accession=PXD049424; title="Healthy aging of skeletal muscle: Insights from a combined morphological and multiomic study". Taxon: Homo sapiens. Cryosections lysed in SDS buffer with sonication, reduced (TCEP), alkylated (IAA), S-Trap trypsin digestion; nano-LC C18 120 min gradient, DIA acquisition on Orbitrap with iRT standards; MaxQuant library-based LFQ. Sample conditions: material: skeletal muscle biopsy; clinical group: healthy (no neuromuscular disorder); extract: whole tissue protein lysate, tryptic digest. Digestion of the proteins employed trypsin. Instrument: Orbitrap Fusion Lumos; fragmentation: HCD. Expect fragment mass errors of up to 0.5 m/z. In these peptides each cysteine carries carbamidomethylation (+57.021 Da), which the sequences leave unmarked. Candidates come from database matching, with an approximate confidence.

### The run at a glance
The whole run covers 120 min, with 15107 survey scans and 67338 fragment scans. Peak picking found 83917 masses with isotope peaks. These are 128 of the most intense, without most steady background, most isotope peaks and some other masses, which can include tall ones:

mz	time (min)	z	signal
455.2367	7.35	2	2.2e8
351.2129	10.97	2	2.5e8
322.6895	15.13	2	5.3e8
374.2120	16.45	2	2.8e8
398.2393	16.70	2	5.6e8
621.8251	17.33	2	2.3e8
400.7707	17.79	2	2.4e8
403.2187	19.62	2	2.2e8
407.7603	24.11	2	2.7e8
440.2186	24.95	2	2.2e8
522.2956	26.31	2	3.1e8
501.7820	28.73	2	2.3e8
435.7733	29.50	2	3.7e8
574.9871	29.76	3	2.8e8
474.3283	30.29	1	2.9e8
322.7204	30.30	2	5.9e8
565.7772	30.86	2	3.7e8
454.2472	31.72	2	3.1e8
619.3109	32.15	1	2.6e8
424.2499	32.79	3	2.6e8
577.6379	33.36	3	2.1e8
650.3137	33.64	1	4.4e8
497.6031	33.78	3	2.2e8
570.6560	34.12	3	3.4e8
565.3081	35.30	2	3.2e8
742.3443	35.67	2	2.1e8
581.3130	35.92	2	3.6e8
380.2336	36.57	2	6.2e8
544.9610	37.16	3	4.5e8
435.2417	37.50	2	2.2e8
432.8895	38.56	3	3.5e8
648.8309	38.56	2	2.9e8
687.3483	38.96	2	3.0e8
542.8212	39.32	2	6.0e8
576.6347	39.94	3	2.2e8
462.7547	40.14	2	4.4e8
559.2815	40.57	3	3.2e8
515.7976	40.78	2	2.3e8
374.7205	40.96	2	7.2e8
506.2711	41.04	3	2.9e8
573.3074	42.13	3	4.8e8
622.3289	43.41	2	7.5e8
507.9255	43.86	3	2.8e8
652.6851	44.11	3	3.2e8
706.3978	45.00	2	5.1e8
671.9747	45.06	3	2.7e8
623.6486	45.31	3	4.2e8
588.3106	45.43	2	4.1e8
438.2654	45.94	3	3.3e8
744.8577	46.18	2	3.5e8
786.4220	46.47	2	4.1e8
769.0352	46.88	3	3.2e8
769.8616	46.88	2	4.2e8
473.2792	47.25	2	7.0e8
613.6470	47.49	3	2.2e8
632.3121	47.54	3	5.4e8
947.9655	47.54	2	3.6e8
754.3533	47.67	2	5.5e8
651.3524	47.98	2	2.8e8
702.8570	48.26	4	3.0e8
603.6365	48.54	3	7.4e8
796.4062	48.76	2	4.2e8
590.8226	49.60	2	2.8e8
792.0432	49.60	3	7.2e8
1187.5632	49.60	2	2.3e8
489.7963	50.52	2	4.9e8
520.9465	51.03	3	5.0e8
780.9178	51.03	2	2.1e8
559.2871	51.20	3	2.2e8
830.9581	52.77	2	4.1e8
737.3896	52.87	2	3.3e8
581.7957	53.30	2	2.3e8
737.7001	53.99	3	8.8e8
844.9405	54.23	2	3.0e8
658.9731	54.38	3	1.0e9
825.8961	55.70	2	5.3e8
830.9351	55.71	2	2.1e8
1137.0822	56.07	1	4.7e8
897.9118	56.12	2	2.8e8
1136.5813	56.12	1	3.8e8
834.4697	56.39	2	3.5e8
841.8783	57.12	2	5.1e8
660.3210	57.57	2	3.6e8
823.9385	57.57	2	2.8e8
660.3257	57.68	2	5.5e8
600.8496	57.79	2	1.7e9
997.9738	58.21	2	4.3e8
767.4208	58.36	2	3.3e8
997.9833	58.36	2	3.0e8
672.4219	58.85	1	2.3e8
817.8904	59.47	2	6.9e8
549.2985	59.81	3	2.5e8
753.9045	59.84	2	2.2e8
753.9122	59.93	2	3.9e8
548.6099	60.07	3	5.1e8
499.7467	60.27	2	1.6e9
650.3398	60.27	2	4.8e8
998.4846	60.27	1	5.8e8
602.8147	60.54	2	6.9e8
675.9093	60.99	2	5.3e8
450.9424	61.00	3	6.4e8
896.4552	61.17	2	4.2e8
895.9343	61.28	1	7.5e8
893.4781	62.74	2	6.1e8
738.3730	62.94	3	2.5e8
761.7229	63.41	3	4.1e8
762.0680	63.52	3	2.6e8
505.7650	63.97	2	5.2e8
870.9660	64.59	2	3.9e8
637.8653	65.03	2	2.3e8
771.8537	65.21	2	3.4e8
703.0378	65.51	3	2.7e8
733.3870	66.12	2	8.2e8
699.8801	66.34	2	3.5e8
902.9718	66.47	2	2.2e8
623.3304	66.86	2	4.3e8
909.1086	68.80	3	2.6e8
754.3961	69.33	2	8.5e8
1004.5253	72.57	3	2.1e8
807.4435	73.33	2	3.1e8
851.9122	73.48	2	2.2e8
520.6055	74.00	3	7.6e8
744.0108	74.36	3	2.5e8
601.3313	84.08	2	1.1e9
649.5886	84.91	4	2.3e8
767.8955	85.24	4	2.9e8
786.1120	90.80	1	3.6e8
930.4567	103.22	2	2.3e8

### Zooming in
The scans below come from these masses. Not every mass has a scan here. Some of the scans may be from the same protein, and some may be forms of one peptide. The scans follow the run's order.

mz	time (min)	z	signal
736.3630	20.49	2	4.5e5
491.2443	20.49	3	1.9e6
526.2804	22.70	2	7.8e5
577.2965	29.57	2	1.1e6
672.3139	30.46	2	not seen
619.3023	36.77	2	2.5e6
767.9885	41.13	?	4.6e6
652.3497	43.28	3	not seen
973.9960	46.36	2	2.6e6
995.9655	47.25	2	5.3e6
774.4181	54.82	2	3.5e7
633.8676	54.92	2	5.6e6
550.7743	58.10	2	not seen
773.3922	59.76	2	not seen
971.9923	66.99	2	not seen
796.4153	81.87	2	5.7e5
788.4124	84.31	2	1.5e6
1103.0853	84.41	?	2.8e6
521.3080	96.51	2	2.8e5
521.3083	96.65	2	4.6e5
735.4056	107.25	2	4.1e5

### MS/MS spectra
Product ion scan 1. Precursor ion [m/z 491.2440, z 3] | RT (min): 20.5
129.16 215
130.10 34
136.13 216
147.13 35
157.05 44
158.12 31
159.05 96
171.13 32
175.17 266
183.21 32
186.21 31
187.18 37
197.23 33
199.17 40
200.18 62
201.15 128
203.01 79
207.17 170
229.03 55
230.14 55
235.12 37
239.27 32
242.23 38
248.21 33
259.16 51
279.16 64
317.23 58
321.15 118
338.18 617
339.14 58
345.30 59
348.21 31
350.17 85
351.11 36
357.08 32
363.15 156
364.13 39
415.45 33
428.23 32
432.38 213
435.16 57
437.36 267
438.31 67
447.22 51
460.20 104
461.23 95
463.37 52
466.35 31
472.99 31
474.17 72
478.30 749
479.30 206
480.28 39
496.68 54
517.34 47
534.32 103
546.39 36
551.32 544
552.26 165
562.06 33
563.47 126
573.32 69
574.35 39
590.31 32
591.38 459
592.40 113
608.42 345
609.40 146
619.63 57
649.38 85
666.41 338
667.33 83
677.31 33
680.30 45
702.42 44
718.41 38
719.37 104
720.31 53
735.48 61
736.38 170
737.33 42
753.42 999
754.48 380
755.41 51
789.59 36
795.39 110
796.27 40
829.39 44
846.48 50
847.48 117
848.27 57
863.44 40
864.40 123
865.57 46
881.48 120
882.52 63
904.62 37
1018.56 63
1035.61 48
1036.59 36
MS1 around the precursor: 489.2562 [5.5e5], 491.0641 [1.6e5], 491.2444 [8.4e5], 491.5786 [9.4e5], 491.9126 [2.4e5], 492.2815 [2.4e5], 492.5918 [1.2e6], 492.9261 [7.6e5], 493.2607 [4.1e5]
Assignment: KAYDLQSDNVYR
Est. probability: 0.99
Protein: Nebulin (NEB, P20929)
Labelled peaks:
| m/z | ion |
|---|---|
| 753.42 | y6 |
| 478.30 | b4 |
| 338.18 | y2 |
| 551.32 | y4 |
| 591.38 | b5 |
| 754.48 | y6 iso1 |
| 666.41 | y5 |
| 437.36 | y3 |
| 175.17 | y1 |
| 136.13 | imm. Y |
| 432.38 | y7-H2O(2+) |
| 479.30 | b4 iso1 |
| 736.38 | y6-NH3 |
| 552.26 | y4 iso1 |
| 363.15 | b3 |
| 864.40 | y7-NH3 |
| 881.48 | y7 |
| 321.15 | y2-NH3 |
| 592.40 | b5 iso1 |
| 719.37 | b6 |
| 460.20 | b4-H2O |
| 534.32 | y4-NH3 |
| 649.38 | b11(2+) or y5-NH3 |
| 667.33 | y5 iso1 |
| 573.32 | b5-H2O |
| 438.31 | y3 iso1 |
| 882.52 | y7 iso1 |
| 200.18 | b2 |
| 720.31 | b6 iso1 |
| 1035.61 | b9 |
| 865.57 | y7-NH3 iso1 |
| 737.33 | y6-NH3 iso1 |
| 364.13 | b3 iso1 |
| 1036.59 | b9 iso1 |
| 183.21 | b2-NH3 |

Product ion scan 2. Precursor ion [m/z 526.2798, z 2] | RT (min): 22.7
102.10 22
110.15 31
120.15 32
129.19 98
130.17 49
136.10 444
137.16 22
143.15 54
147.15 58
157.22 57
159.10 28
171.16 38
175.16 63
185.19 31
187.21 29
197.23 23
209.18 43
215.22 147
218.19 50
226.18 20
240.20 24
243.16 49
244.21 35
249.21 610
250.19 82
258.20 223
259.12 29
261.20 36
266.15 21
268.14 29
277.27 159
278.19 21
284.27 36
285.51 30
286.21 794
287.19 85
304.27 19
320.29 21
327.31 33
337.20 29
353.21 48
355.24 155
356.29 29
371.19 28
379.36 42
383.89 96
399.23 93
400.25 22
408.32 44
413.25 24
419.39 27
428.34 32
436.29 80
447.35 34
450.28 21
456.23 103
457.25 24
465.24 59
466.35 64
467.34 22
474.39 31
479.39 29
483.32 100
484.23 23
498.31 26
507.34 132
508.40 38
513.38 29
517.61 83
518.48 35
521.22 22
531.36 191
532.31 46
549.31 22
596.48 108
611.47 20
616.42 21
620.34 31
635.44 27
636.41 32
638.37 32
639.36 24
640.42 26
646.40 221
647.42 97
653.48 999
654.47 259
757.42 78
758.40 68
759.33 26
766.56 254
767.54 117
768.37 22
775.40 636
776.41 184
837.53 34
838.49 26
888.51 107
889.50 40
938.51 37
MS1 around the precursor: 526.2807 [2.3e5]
Assignment: (fo)-ADAIGIQHAK
Est. probability: 0.85
Protein: Nebulin (NEB, P20929)
Labelled peaks:
| m/z | ion |
|---|---|
| 653.48 | y6 |
| 286.21 | b3 |
| 654.47 | y6 iso1 |
| 766.56 | y7 |
| 258.20 | a3 |
| 355.24 | y3 |
| 215.22 | b2 |
| 767.54 | y7 iso1 |
| 596.48 | y5 |
| 888.51 | b9-NH3 |
| 456.23 | b5 |
| 483.32 | y4 |
| 129.19 | y1-H2O |
| 383.89 | y7(2+) |
| 399.23 | b4 |
| 517.61 | precursor-H2O(2+) |
| 466.35 | y4-NH3 |
| 147.15 | y1 |
| 218.19 | y2 |
| 889.50 | b9-NH3 iso1 |
| 837.53 | y8 |
| 636.41 | y6-NH3 |
| 110.15 | imm. H |
| 268.14 | b3-H2O |
| 187.21 | a2 |
| 356.29 | y3 iso1 |
| 457.25 | b5 iso1 |
| 484.23 | y4 iso1 |
| 197.23 | b2-H2O |
| 400.25 | b4 iso1 |
| 467.34 | y4-NH3 iso1 |

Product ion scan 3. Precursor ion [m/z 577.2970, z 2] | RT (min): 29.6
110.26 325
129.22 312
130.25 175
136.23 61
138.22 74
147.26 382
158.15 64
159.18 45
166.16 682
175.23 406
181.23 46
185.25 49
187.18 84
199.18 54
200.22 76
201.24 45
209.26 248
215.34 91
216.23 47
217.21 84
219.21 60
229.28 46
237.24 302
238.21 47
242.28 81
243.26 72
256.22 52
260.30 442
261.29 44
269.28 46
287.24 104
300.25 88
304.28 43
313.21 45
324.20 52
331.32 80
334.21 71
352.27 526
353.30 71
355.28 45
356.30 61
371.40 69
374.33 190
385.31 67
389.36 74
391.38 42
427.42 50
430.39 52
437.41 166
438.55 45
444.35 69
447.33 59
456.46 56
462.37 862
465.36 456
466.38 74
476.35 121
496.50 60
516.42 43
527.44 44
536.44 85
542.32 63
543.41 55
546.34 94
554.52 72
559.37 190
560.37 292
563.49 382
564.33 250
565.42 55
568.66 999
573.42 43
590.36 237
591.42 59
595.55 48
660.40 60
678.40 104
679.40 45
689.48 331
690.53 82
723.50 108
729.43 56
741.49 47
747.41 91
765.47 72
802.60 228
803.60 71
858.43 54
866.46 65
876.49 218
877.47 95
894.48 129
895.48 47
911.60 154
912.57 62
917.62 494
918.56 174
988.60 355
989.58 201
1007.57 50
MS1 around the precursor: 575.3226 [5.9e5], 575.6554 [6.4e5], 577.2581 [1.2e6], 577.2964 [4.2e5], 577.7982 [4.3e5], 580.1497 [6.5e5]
Assignment: (fo)-HADLVNSELK
Est. probability: 0.85
Protein: Nebulin (NEB, P20929)
Labelled peaks:
| m/z | ion |
|---|---|
| 568.66 | precursor-H2O(2+) |
| 166.16 | b1 |
| 352.27 | b3 |
| 917.62 | y8 |
| 465.36 | b4 |
| 260.30 | y2 |
| 147.26 | y1 |
| 988.60 | y9 |
| 689.48 | y6 |
| 110.26 | imm. H |
| 129.22 | y1-H2O |
| 237.24 | b2 |
| 209.26 | a2 |
| 590.36 | y5 |
| 802.60 | y7 |
| 876.49 | b8-H2O |
| 918.56 | y8 iso1 |
| 437.41 | a4 |
| 894.48 | b8 |
| 476.35 | y4 |
| 678.40 | b6 |
| 546.34 | b5-H2O |
| 747.41 | b7-H2O |
| 536.44 | a5 |
| 690.53 | y6 iso1 |
| 242.28 | y2-H2O |
| 138.22 | a1 |
| 466.38 | b4 iso1 |
| 389.36 | y3 |
| 765.47 | b7 |
| 803.60 | y7 iso1 |
| 334.21 | b3-H2O |
| 353.30 | b3 iso1 |
| 371.40 | y3-H2O |
| 660.40 | b6-H2O |
| 219.21 | b2-H2O |
| 447.33 | b4-H2O |
| 591.42 | y5 iso1 |
| 324.20 | a3 |
| 1007.57 | b9 |
| 895.48 | b8 iso1 |
| 679.40 | b6 iso1 |
| 573.42 | y5-NH3 |

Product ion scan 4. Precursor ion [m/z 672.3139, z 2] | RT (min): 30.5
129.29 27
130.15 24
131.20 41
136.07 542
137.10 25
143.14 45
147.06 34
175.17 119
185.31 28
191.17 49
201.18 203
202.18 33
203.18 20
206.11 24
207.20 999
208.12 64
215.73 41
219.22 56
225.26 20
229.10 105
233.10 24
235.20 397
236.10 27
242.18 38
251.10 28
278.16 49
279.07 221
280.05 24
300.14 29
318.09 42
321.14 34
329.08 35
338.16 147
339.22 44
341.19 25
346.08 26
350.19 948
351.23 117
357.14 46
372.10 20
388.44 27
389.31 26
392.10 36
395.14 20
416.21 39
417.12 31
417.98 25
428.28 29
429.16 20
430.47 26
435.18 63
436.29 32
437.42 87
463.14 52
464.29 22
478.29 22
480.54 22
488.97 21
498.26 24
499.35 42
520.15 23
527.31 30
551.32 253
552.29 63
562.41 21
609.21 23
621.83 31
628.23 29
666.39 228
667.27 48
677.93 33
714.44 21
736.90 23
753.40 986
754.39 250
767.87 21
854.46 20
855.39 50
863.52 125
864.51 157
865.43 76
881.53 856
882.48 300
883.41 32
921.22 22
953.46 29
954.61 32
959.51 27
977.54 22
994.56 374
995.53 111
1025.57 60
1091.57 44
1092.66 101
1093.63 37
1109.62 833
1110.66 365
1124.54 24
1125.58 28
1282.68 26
Against scan 1, this peptide measures about 128.10 Da lighter. Recurring here: scan 1's y1, y2, y3, y4, y5, y6 and y7. Moved by the same mass: scan 1's b3 to 235.20 (b2 here), b4 to 350.19 (b3 here).
Assignment: AYDLQSDNVYR
Est. probability: 0.99
Protein: Nebulin (NEB, P20929)
Labelled peaks:
| m/z | ion |
|---|---|
| 207.20 | a2 |
| 753.40 | y6 |
| 350.19 | b3 |
| 881.53 | y7 |
| 1109.62 | y9 |
| 136.07 | imm. Y |
| 235.20 | b2 |
| 994.56 | y8 |
| 1110.66 | y9 iso1 |
| 882.48 | y7 iso1 |
| 551.32 | y4 |
| 754.39 | y6 iso1 |
| 666.39 | y5 |
| 864.51 | y7-NH3 |
| 338.16 | y2 |
| 863.52 | y7-H2O |
| 175.17 | y1 |
| 351.23 | b3 iso1 |
| 995.53 | y8 iso1 |
| 437.42 | y3 |
| 865.43 | y7-NH3 iso1 |
| 552.29 | y4 iso1 |
| 667.27 | y5 iso1 |
| 1091.57 | y9-H2O |
| 977.54 | y8-NH3 |

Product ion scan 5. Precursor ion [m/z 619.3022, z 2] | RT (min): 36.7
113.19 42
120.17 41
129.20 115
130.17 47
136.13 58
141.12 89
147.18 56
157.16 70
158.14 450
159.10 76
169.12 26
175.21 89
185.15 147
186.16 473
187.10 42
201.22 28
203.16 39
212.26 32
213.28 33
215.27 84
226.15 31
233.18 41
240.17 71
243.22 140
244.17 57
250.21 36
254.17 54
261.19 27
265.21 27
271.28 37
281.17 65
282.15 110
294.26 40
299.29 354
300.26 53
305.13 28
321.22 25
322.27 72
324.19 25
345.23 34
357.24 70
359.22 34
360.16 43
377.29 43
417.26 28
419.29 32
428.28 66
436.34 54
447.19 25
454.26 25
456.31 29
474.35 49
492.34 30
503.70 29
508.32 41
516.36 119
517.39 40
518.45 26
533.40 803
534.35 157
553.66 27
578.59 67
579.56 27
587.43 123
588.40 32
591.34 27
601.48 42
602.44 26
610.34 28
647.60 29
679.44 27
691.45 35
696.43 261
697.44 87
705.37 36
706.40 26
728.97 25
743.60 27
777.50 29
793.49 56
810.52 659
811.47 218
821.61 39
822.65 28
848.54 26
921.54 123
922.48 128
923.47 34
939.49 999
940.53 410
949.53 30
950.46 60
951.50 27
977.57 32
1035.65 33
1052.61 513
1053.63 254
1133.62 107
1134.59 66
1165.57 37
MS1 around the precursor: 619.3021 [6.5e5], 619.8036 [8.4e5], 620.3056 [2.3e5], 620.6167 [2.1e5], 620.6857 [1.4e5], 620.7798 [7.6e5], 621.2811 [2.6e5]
Assignment: NALENYPNFR
Est. probability: 0.99
Protein: Nebulin (NEB, P20929)
Labelled peaks:
| m/z | ion |
|---|---|
| 939.49 | y7 |
| 533.40 | y4 |
| 810.52 | y6 |
| 1052.61 | y8 |
| 186.16 | b2 |
| 158.14 | a2 |
| 940.53 | y7 iso1 |
| 299.29 | b3 |
| 696.43 | y5 |
| 1053.63 | y8 iso1 |
| 811.47 | y6 iso1 |
| 534.35 | y4 iso1 |
| 922.48 | y7-NH3 |
| 921.54 | y7-H2O |
| 516.36 | y4-NH3 |
| 282.15 | b3-NH3 |
| 175.21 | y1 |
| 697.44 | y5 iso1 |
| 322.27 | y2 |
| 157.16 | y1-H2O |
| 428.28 | b4 |
| 281.17 | b3-H2O |
| 136.13 | imm. Y |
| 793.49 | y6-NH3 |
| 436.34 | y3 |
| 120.17 | imm. F |
| 517.39 | y4-NH3 iso1 |
| 271.28 | a3 |
| 705.37 | b6 |
| 923.47 | y7-NH3 iso1 |
| 419.29 | y3-NH3 |
| 679.44 | y5-NH3 |
| 169.12 | b2-NH3 |

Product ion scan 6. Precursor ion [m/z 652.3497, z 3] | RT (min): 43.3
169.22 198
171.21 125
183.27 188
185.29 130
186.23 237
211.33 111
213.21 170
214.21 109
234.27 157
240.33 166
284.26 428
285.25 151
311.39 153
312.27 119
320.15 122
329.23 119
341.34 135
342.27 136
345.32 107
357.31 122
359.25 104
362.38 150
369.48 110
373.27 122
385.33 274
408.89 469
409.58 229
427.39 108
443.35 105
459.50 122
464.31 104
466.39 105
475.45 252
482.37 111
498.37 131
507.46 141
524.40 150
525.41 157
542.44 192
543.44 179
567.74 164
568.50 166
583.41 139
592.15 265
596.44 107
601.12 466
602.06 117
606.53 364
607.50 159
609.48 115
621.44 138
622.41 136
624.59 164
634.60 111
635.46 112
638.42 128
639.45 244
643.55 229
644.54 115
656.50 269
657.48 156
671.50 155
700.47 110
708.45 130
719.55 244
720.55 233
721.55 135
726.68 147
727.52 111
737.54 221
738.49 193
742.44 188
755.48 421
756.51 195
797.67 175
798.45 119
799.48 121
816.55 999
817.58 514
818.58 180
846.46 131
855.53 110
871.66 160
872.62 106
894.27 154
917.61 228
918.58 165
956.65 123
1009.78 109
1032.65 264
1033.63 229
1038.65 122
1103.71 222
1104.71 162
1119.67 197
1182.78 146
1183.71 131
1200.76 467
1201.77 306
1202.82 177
Assignment: EKANVNVPADTPLMLQSK
Est. probability: 0.99
Protein: Nebulin (NEB, P20929)
Labelled peaks:
| m/z | ion |
|---|---|
| 816.55 | y7 |
| 817.58 | y7 iso1 |
| 408.89 | y7(2+) |
| 1200.76 | y11 |
| 601.12 | y11(2+) |
| 755.48 | b7 |
| 606.53 | y5 |
| 1201.77 | y11 iso1 |
| 656.50 | b6 |
| 1032.65 | y9 |
| 475.45 | y4 |
| 639.45 | b6-NH3 |
| 719.55 | y6 |
| 917.61 | y8 |
| 1103.71 | y10 |
| 737.54 | b7-H2O |
| 756.51 | b7 iso1 |
| 542.44 | b5 |
| 797.67 | b15(2+) |
| 918.58 | y8 iso1 |
| 1104.71 | y10 iso1 |
| 607.50 | y5 iso1 |
| 525.41 | b5-NH3 |
| 234.27 | y2 |
| 362.38 | y3 |
| 524.40 | b5-H2O |
| 638.42 | b6-H2O |
| 1038.65 | b10 |
| 329.23 | b3 |
| 345.32 | y3-NH3 |
| 443.35 | b4 |

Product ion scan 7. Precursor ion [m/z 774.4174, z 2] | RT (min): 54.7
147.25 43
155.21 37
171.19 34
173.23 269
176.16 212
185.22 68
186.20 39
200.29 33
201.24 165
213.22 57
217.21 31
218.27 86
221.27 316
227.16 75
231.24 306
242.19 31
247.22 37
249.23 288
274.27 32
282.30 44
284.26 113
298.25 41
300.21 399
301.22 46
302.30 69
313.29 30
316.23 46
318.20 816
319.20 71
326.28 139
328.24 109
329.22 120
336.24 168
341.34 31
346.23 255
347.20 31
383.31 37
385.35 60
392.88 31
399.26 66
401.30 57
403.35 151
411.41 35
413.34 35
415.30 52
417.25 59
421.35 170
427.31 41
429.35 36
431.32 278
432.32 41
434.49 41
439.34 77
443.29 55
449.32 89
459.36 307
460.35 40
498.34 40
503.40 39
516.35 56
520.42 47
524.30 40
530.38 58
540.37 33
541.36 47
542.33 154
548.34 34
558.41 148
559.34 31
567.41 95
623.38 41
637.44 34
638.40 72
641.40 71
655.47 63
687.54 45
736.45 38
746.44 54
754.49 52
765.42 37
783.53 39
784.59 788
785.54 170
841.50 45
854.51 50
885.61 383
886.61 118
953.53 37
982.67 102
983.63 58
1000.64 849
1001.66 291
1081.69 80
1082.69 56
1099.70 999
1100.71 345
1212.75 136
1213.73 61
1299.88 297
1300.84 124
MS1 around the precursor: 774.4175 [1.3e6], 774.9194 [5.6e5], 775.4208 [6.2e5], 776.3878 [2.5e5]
Assignment: FTSIVDTPEVIQAK
Est. probability: 0.99
Protein: Nebulin (NEB, P20929)
Labelled peaks:
| m/z | ion |
|---|---|
| 1099.70 | y10 |
| 1000.64 | y9 |
| 318.20 | b3-H2O |
| 784.59 | y7 |
| 885.61 | y8 |
| 1100.71 | y10 iso1 |
| 221.27 | a2 |
| 459.36 | y4 |
| 231.24 | b2-H2O |
| 1299.88 | y12 |
| 1001.66 | y9 iso1 |
| 249.23 | b2 |
| 431.32 | b4-H2O |
| 346.23 | y3 |
| 421.35 | a4 |
| 785.54 | y7 iso1 |
| 336.24 | b3 |
| 201.24 | y2-NH3 |
| 558.41 | y5 |
| 1212.75 | y11 |
| 1300.84 | y12 iso1 |
| 329.22 | y3-NH3 |
| 886.61 | y8 iso1 |
| 328.24 | y3-H2O |
| 982.67 | y9-H2O |
| 449.32 | b4 |
| 218.27 | y2 |
| 1081.69 | y10-H2O |
| 1213.73 | y11 iso1 |
| 530.38 | b5-H2O |
| 746.44 | b7-H2O |
| 520.42 | a5 |
| 687.54 | y6 |
| 147.25 | y1 |
| 460.35 | y4 iso1 |
| 736.45 | a7 |
| 548.34 | b5 |
| 200.29 | y2-H2O |
| 559.34 | y5 iso1 |

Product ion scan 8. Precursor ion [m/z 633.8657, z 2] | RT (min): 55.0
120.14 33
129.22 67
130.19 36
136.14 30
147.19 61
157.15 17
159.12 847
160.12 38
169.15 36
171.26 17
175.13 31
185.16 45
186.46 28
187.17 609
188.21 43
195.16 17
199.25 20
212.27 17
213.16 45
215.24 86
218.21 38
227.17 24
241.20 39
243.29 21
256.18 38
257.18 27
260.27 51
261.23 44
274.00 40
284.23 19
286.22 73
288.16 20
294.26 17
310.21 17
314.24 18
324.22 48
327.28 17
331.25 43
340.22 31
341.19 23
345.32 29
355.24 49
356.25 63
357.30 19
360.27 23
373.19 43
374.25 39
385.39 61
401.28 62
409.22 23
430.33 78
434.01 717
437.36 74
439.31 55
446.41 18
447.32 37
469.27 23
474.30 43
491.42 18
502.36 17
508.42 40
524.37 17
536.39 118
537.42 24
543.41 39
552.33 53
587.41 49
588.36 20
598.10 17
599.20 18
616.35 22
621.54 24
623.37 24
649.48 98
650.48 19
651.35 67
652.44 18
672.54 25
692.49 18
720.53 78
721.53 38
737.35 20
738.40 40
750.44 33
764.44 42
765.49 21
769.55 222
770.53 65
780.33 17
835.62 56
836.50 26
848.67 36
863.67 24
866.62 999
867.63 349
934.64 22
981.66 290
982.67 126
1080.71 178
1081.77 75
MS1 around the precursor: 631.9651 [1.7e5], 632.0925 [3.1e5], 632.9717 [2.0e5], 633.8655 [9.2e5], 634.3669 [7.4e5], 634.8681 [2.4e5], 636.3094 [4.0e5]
Assignment: SVVDPPEIVLAK
Est. probability: 0.99
Protein: Nebulin (NEB, P20929)
Labelled peaks:
| m/z | ion |
|---|---|
| 866.62 | y8 |
| 159.12 | a2 |
| 434.01 | y8(2+) |
| 187.17 | b2 |
| 867.63 | y8 iso1 |
| 981.66 | y9 |
| 769.55 | y7 |
| 1080.71 | y10 |
| 982.67 | y9 iso1 |
| 430.33 | y4 |
| 1081.77 | y10 iso1 |
| 286.22 | b3 |
| 129.22 | y1-H2O |
| 770.53 | y7 iso1 |
| 401.28 | b4 |
| 147.19 | y1 |
| 331.25 | y3 |
| 373.19 | a4 |
| 543.41 | y5 |
| 218.21 | y2 |
| 848.67 | y8-H2O |
| 169.15 | b2-H2O |
| 672.54 | y6 |

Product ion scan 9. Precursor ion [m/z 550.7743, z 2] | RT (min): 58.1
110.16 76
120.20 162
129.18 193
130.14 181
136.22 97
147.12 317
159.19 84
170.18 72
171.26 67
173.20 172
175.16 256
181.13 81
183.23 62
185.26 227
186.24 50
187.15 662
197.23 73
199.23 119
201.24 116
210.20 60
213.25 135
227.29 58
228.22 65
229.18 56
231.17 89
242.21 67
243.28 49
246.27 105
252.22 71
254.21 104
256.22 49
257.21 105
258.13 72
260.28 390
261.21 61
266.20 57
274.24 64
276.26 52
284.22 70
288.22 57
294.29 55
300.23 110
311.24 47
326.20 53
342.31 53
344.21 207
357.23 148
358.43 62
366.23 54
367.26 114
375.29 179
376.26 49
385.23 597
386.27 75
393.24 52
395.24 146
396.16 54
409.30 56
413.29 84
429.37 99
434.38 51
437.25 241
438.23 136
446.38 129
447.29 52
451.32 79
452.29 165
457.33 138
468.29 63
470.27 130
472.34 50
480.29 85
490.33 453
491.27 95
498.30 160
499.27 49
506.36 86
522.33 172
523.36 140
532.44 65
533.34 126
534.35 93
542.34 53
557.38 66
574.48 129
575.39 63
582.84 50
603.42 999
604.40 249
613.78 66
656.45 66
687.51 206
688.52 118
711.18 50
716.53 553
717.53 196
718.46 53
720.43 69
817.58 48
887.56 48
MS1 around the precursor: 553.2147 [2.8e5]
Assignment: (pyro)-QSGEILDDIK
Est. probability: 0.99
Protein: Nebulin (NEB, P20929)
Labelled peaks:
| m/z | ion |
|---|---|
| 603.42 | y5 |
| 385.23 | b4 |
| 716.53 | y6 |
| 490.33 | y4 |
| 260.28 | y2 |
| 147.12 | y1 |
| 604.40 | y5 iso1 |
| 717.53 | y6 iso1 |
| 129.18 | y1-H2O |
| 375.29 | y3 |
| 498.30 | b5 |
| 357.23 | a4 |
| 470.27 | a5 |
| 199.23 | b2 |
| 367.26 | b4-H2O |
| 491.27 | y4 iso1 |
| 480.29 | b5-H2O |
| 181.13 | b2-H2O |
| 386.27 | b4 iso1 |
| 242.21 | y2-H2O |
| 228.22 | a3 |
| 472.34 | y4-H2O |
| 376.26 | y3 iso1 |
| 499.27 | b5 iso1 |
| 256.22 | b3 |

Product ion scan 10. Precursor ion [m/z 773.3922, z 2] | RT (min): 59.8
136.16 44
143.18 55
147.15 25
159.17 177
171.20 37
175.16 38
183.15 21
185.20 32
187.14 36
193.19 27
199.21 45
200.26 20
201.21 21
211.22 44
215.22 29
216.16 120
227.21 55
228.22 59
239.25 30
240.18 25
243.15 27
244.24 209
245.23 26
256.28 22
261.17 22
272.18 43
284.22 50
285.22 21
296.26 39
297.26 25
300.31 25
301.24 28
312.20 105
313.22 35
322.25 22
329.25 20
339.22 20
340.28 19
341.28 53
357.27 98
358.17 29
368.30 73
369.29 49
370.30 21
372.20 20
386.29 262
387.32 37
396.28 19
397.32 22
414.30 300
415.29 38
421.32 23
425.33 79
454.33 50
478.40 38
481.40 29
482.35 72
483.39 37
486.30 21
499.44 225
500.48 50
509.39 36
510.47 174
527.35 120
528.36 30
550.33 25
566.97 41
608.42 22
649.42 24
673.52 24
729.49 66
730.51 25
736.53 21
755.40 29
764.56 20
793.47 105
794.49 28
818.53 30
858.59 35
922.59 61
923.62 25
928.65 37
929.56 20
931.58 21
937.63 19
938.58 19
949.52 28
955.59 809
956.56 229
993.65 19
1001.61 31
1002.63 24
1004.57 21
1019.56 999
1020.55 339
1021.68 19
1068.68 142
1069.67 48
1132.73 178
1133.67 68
Assignment: GIGWLPEGSVEVM(ox)R
Est. probability: 0.99
Protein: Nebulin (NEB, P20929)
Labelled peaks:
| m/z | ion |
|---|---|
| 1019.56 | y9 |
| 1020.55 | y9 iso1 |
| 414.30 | b4 |
| 386.29 | a4 |
| 499.44 | a5 |
| 1132.73 | y10 |
| 159.17 | imm. W |
| 510.47 | y9(2+) |
| 527.35 | b5 |
| 793.47 | y7 |
| 1133.67 | y10 iso1 |
| 922.59 | y8 |
| 228.22 | b3 |
| 143.18 | a2 |
| 415.29 | b4 iso1 |
| 175.16 | y1 |
| 171.20 | b2 |
| 509.39 | b5-H2O |
| 1001.61 | y9-H2O |
| 528.36 | b5 iso1 |
| 794.49 | y7 iso1 |
| 550.33 | y4 |
| 923.62 | y8 iso1 |
| 649.42 | y5 |
| 421.32 | y3 |
| 322.25 | y2 |
| 736.53 | y6 |
| 396.28 | b4-H2O |

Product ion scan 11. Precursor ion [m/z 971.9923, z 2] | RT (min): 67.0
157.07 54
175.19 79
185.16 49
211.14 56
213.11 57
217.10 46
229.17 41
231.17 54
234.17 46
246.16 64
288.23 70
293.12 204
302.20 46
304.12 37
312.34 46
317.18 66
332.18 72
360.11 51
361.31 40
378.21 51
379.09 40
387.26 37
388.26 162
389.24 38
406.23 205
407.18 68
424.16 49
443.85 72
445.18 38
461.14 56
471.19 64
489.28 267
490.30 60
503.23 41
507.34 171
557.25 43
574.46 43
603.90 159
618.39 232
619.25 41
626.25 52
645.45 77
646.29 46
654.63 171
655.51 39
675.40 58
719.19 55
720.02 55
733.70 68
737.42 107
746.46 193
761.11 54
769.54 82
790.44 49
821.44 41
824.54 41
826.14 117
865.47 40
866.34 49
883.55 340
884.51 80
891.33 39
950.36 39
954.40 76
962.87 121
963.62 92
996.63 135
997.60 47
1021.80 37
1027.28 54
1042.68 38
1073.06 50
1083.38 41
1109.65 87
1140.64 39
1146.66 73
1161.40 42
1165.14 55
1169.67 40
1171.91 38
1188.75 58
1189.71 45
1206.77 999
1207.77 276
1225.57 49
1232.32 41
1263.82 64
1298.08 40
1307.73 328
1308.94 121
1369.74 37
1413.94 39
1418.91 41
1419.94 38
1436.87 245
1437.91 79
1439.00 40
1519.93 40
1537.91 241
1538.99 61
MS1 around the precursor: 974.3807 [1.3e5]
Assignment: (fo)-YTLTETPLLHTAQEAAR
Est. probability: 0.80
Next best: YT(fo)LTETPLLHTAQEAAR - 0.05
Positional isomers that this scan does not fully resolve.
Protein: Nebulin (NEB, P20929)
Labelled peaks under the best match:
| m/z | ion |
|---|---|
| 1206.77 | y11 |
| 883.55 | y8 |
| 1307.73 | y12 |
| 1207.77 | y11 iso1 |
| 489.28 | b4-H2O |
| 1436.87 | y13 |
| 1537.91 | y14 |
| 618.39 | b5-H2O |
| 406.23 | b3 |
| 293.12 | b2 |
| 746.46 | y7 |
| 507.34 | b4 |
| 654.63 | y12(2+) |
| 388.26 | b3-H2O |
| 603.90 | y11(2+) |
| 996.63 | y9 |
| 962.87 | precursor-H2O(2+) |
| 826.14 | y15(2+) |
| 737.42 | b6 |
| 1109.65 | y10 |
| 769.54 | y14(2+) |
| 884.51 | y8 iso1 |
| 175.19 | y1 |
| 1437.91 | y13 iso1 |
| 645.45 | y6 |
| 407.18 | b3 iso1 |
| 317.18 | y3 |
| 246.16 | y2 |
| 1538.99 | y14 iso1 |
| 490.30 | b4-H2O iso1 |
| 1188.75 | y11-H2O |
| 378.21 | a3 |
| 997.60 | y9 iso1 |
| 574.46 | y5 |
| 1418.91 | y13-H2O |
| 229.17 | y2-NH3 |
| 619.25 | b5-H2O iso1 |
| 1169.67 | a10 |
| 1519.93 | y14-H2O |
| 865.47 | y8-H2O |
| 1042.68 | b9-H2O |
| 1419.94 | y13-H2O iso1 |
| 389.24 | b3-H2O iso1 |
| 1369.74 | b12 |

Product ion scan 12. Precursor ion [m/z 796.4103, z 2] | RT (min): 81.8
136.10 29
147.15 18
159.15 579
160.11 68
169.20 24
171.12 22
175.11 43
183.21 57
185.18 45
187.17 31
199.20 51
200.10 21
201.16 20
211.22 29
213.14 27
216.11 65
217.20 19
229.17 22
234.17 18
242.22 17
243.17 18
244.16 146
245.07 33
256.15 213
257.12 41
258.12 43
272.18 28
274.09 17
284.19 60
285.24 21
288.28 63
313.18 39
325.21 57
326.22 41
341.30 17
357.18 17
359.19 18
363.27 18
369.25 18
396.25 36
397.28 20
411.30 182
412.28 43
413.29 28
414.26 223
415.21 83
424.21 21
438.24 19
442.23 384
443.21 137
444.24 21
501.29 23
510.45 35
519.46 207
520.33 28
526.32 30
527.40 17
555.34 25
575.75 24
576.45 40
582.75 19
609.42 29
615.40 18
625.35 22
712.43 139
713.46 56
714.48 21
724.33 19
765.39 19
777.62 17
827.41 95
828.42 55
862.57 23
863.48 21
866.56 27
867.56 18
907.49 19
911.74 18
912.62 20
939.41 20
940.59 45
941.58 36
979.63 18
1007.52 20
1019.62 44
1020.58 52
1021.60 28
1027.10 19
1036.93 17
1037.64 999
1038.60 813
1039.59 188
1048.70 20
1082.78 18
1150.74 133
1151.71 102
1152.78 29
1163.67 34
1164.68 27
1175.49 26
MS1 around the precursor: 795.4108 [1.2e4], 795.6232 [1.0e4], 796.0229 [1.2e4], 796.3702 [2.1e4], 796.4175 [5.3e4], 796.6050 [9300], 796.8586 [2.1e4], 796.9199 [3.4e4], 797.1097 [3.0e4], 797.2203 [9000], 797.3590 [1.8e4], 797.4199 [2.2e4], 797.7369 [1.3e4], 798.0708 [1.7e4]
Assignment: (fo)-GIGWIPLDSVDHVR
Est. probability: 0.85
Protein: Nebulin (NEB, P20929)
Labelled peaks:
| m/z | ion |
|---|---|
| 1037.64 | y9 |
| 1038.60 | y9 iso1 |
| 159.15 | imm. W |
| 442.23 | b4 |
| 414.26 | a4 or y7(2+) |
| 256.15 | b3 |
| 519.46 | y9(2+) |
| 411.30 | y3 |
| 712.43 | y6 |
| 443.21 | b4 iso1 |
| 1150.74 | y10 |
| 1151.71 | y10 iso1 |
| 827.41 | y7 |
| 713.46 | y6 iso1 |
| 828.42 | y7 iso1 |
| 1020.58 | y9-NH3 |
| 199.20 | b2 |
| 940.59 | y8 |
| 1019.62 | y9-H2O |
| 412.28 | y3 iso1 |
| 175.11 | y1 |
| 1163.67 | b11-H2O |
| 526.32 | y4 |
| 1021.60 | y9-NH3 iso1 |
| 1164.68 | b11-H2O iso1 |
| 555.34 | b5 |
| 862.57 | b8-H2O |
| 625.35 | y5 |
| 171.12 | a2 |
| 424.21 | b4-H2O |

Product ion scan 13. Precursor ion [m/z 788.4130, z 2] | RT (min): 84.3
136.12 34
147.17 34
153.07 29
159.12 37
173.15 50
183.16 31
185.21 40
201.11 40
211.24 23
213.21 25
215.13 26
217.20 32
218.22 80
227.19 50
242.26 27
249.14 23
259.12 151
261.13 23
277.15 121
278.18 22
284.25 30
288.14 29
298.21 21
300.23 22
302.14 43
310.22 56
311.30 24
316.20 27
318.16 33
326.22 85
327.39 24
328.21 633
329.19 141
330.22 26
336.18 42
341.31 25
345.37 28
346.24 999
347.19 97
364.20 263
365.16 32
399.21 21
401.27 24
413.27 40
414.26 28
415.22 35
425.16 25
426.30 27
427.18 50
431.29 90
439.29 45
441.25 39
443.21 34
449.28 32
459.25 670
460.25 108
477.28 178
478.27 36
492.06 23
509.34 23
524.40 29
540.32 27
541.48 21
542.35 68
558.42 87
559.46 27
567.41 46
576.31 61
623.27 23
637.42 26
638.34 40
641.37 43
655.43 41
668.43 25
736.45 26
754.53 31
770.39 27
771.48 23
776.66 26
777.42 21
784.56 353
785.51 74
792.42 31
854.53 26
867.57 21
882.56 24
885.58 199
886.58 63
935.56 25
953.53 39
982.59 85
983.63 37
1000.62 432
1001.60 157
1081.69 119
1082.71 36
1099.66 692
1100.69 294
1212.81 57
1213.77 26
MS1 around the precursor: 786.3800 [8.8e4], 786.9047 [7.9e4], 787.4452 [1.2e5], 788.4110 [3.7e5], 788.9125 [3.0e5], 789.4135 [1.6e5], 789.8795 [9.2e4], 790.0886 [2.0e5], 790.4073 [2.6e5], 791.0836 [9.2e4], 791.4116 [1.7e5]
Compared with scan 7, the neutral mass is about 27.99 Da heavier. Recurring here: that scan's y1, y2, y3, y5, y7, y8, y9 and y10. Shifted by that mass: scan 7's b2 to 277.15, b3 to 364.20, b4 to 477.28, b5 to 576.31.
Assignment: (fo)-FTSIVDTPEVIQAK
Est. probability: 0.85
Protein: Nebulin (NEB, P20929)
Labelled peaks:
| m/z | ion |
|---|---|
| 346.24 | y3 |
| 1099.66 | y10 |
| 459.25 | y4 or b4-H2O |
| 328.21 | y3-H2O |
| 1000.62 | y9 |
| 784.56 | y7 |
| 1100.69 | y10 iso1 |
| 364.20 | b3 |
| 885.58 | y8 |
| 477.28 | b4 |
| 1001.60 | y9 iso1 |
| 259.12 | b2-H2O |
| 277.15 | b2 |
| 1081.69 | y10-H2O |
| 558.42 | y5 |
| 982.59 | y9-H2O |
| 218.22 | y2 |
| 785.51 | y7 iso1 |
| 886.58 | y8 iso1 |
| 576.31 | b5 |
| 336.18 | a3 |
| 478.27 | b4 iso1 |
| 147.17 | y1 |
| 365.16 | b3 iso1 |
| 449.28 | a4 |
| 792.42 | b7 |
| 559.46 | y5 iso1 |
| 249.14 | a2 |
| 867.57 | y8-H2O |

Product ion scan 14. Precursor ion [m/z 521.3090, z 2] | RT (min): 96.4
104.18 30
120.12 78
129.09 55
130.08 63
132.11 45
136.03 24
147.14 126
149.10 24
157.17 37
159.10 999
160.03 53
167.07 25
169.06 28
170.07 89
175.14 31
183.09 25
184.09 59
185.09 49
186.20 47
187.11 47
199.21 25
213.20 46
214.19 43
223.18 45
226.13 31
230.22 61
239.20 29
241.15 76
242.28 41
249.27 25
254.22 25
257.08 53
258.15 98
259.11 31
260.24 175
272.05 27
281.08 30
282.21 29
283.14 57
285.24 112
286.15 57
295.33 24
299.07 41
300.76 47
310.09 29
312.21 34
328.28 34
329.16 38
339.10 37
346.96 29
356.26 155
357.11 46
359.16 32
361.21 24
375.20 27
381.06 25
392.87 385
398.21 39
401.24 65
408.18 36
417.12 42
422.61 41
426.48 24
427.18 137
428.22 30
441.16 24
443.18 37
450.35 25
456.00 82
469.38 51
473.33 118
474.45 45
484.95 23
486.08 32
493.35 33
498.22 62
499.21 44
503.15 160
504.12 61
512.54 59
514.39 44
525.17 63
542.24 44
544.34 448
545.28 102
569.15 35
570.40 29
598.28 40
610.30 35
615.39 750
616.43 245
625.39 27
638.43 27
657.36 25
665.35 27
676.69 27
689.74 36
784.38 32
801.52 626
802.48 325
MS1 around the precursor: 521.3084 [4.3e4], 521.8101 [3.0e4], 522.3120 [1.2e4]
Assignment: (fo)-LVWAANVLK
Est. probability: 0.85
Protein: Nebulin (NEB, P20929)
Labelled peaks:
| m/z | ion |
|---|---|
| 159.10 | imm. W |
| 615.39 | y6 |
| 801.52 | y7 |
| 544.34 | y5 |
| 802.48 | y7 iso1 |
| 616.43 | y6 iso1 |
| 260.24 | y2 |
| 427.18 | b3 |
| 147.14 | y1 |
| 473.33 | y4 |
| 545.28 | y5 iso1 |
| 241.15 | b2 |
| 130.08 | y1-NH3 |
| 498.22 | b4 |
| 129.09 | y1-H2O |
| 213.20 | a2 |
| 223.18 | b2-H2O |
| 474.45 | y4 iso1 |
| 428.22 | b3 iso1 |
| 665.35 | b6-H2O |

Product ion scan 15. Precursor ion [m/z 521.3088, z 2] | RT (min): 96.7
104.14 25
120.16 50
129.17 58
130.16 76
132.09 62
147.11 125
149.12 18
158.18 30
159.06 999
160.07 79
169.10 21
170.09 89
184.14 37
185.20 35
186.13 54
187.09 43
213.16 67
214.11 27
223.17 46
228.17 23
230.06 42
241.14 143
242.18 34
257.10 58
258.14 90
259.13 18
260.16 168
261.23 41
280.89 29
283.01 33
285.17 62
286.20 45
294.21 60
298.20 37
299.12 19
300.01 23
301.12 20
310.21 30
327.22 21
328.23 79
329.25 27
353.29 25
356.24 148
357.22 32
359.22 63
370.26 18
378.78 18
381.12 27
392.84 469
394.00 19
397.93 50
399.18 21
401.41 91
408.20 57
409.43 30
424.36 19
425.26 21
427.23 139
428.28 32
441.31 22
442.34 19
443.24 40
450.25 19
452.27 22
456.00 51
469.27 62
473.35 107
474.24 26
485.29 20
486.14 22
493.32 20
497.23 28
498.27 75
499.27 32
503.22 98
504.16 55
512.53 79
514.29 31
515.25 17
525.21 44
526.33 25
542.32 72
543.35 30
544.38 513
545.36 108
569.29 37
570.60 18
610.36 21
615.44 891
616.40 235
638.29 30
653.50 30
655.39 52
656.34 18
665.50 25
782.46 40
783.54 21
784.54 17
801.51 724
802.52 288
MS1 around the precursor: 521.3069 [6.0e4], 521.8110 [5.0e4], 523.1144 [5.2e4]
Same precursor as scan 14 and at about the same time. Recurring here: scan 14's b3, b4, y1, y2, y4, y5, y6 and y7.
Assignment: (fo)-LVWAANVLK
Est. probability: 0.85
Protein: Nebulin (NEB, P20929)
Labelled peaks:
| m/z | ion |
|---|---|
| 159.06 | imm. W |
| 615.44 | y6 |
| 801.51 | y7 |
| 544.38 | y5 |
| 802.52 | y7 iso1 |
| 616.40 | y6 iso1 |
| 260.16 | y2 |
| 241.14 | b2 |
| 427.23 | b3 |
| 147.11 | y1 |
| 545.36 | y5 iso1 |
| 473.35 | y4 |
| 401.41 | y7(2+) |
| 498.27 | b4 |
| 213.16 | a2 |
| 359.22 | y3 |
| 223.17 | b2-H2O |
| 782.46 | b7 |
| 569.29 | b5 |
| 428.28 | b3 iso1 |
| 499.27 | b4 iso1 |
| 474.24 | y4 iso1 |
| 783.54 | b7 iso1 |

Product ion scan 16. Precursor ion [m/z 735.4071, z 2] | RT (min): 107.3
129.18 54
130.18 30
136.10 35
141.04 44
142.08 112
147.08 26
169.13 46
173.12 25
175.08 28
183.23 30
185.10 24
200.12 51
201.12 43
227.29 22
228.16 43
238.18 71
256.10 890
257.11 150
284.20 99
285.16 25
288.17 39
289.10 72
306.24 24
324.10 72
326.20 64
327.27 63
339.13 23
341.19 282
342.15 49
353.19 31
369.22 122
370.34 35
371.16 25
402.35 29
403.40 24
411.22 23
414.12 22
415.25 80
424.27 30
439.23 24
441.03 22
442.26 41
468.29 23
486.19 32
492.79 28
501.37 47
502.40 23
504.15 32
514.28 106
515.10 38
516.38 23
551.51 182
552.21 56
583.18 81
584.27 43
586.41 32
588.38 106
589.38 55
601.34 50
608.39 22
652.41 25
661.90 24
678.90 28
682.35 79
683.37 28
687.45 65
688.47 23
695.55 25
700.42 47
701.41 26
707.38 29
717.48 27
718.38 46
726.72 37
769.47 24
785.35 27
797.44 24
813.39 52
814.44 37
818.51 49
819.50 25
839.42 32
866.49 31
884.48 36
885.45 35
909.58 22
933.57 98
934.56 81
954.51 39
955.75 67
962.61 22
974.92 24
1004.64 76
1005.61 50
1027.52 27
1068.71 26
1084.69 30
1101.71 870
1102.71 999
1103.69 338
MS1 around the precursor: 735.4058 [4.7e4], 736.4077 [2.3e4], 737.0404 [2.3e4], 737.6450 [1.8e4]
Assignment: (fo)-INIPADMVSVLAAK
Est. probability: 0.85
Protein: Nebulin (NEB, P20929)
Labelled peaks:
| m/z | ion |
|---|---|
| 256.10 | b2 |
| 1101.71 | y11 |
| 341.19 | a3 |
| 551.51 | y11(2+) |
| 369.22 | b3 |
| 142.08 | b1 |
| 588.38 | y6 |
| 933.57 | y9 |
| 1004.64 | y10 |
| 289.10 | y3 |
| 238.18 | b2-H2O |
| 687.45 | y7 |
| 200.12 | y2-H2O |
| 1005.61 | y10 iso1 |
| 818.51 | y8 |
| 501.37 | y5 |
| 228.16 | a2 |
| 370.34 | b3 iso1 |
| 402.35 | y4 |
| 147.08 | y1 |
| 652.41 | b6 |
| 819.50 | y8 iso1 |
| 688.47 | y7 iso1 |

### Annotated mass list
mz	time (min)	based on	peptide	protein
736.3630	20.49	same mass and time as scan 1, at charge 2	KAYDLQSDNVYR	NEB
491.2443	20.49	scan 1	KAYDLQSDNVYR	NEB
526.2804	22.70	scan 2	(fo)-ADAIGIQHAK	NEB
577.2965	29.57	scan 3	(fo)-HADLVNSELK	NEB
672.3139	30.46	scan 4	AYDLQSDNVYR	NEB
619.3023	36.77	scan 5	NALENYPNFR	NEB
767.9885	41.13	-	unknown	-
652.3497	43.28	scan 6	EKANVNVPADTPLMLQSK	NEB
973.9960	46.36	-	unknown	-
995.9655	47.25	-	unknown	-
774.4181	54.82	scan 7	FTSIVDTPEVIQAK	NEB
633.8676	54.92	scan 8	SVVDPPEIVLAK	NEB
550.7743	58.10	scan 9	(pyro)-QSGEILDDIK	NEB
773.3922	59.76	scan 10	GIGWLPEGSVEVM(ox)R	NEB
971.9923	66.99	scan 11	(fo)-YTLTETPLLHTAQEAAR (site uncertain)	NEB
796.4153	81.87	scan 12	(fo)-GIGWIPLDSVDHVR	NEB
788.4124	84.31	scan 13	(fo)-FTSIVDTPEVIQAK	NEB
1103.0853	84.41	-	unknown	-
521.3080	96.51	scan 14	(fo)-LVWAANVLK	NEB
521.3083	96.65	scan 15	(fo)-LVWAANVLK	NEB
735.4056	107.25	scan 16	(fo)-INIPADMVSVLAAK	NEB

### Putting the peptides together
- Scans 1, 2, 3, 4, 5, 6, 7, 8, 9, 10, 11, 12, 13, 14, 15 and 16: 14 peptides of Nebulin (NEB, P20929). These scans cover residues 4365-4378, 4400-4413, 4431-4448, 4475-4484, 4518-4526, 5871-5880, 5892-5908, 6000-6013, 6045-6056, 6064-6077, 6093-6114 and 6186-6195 of its 8525 residues.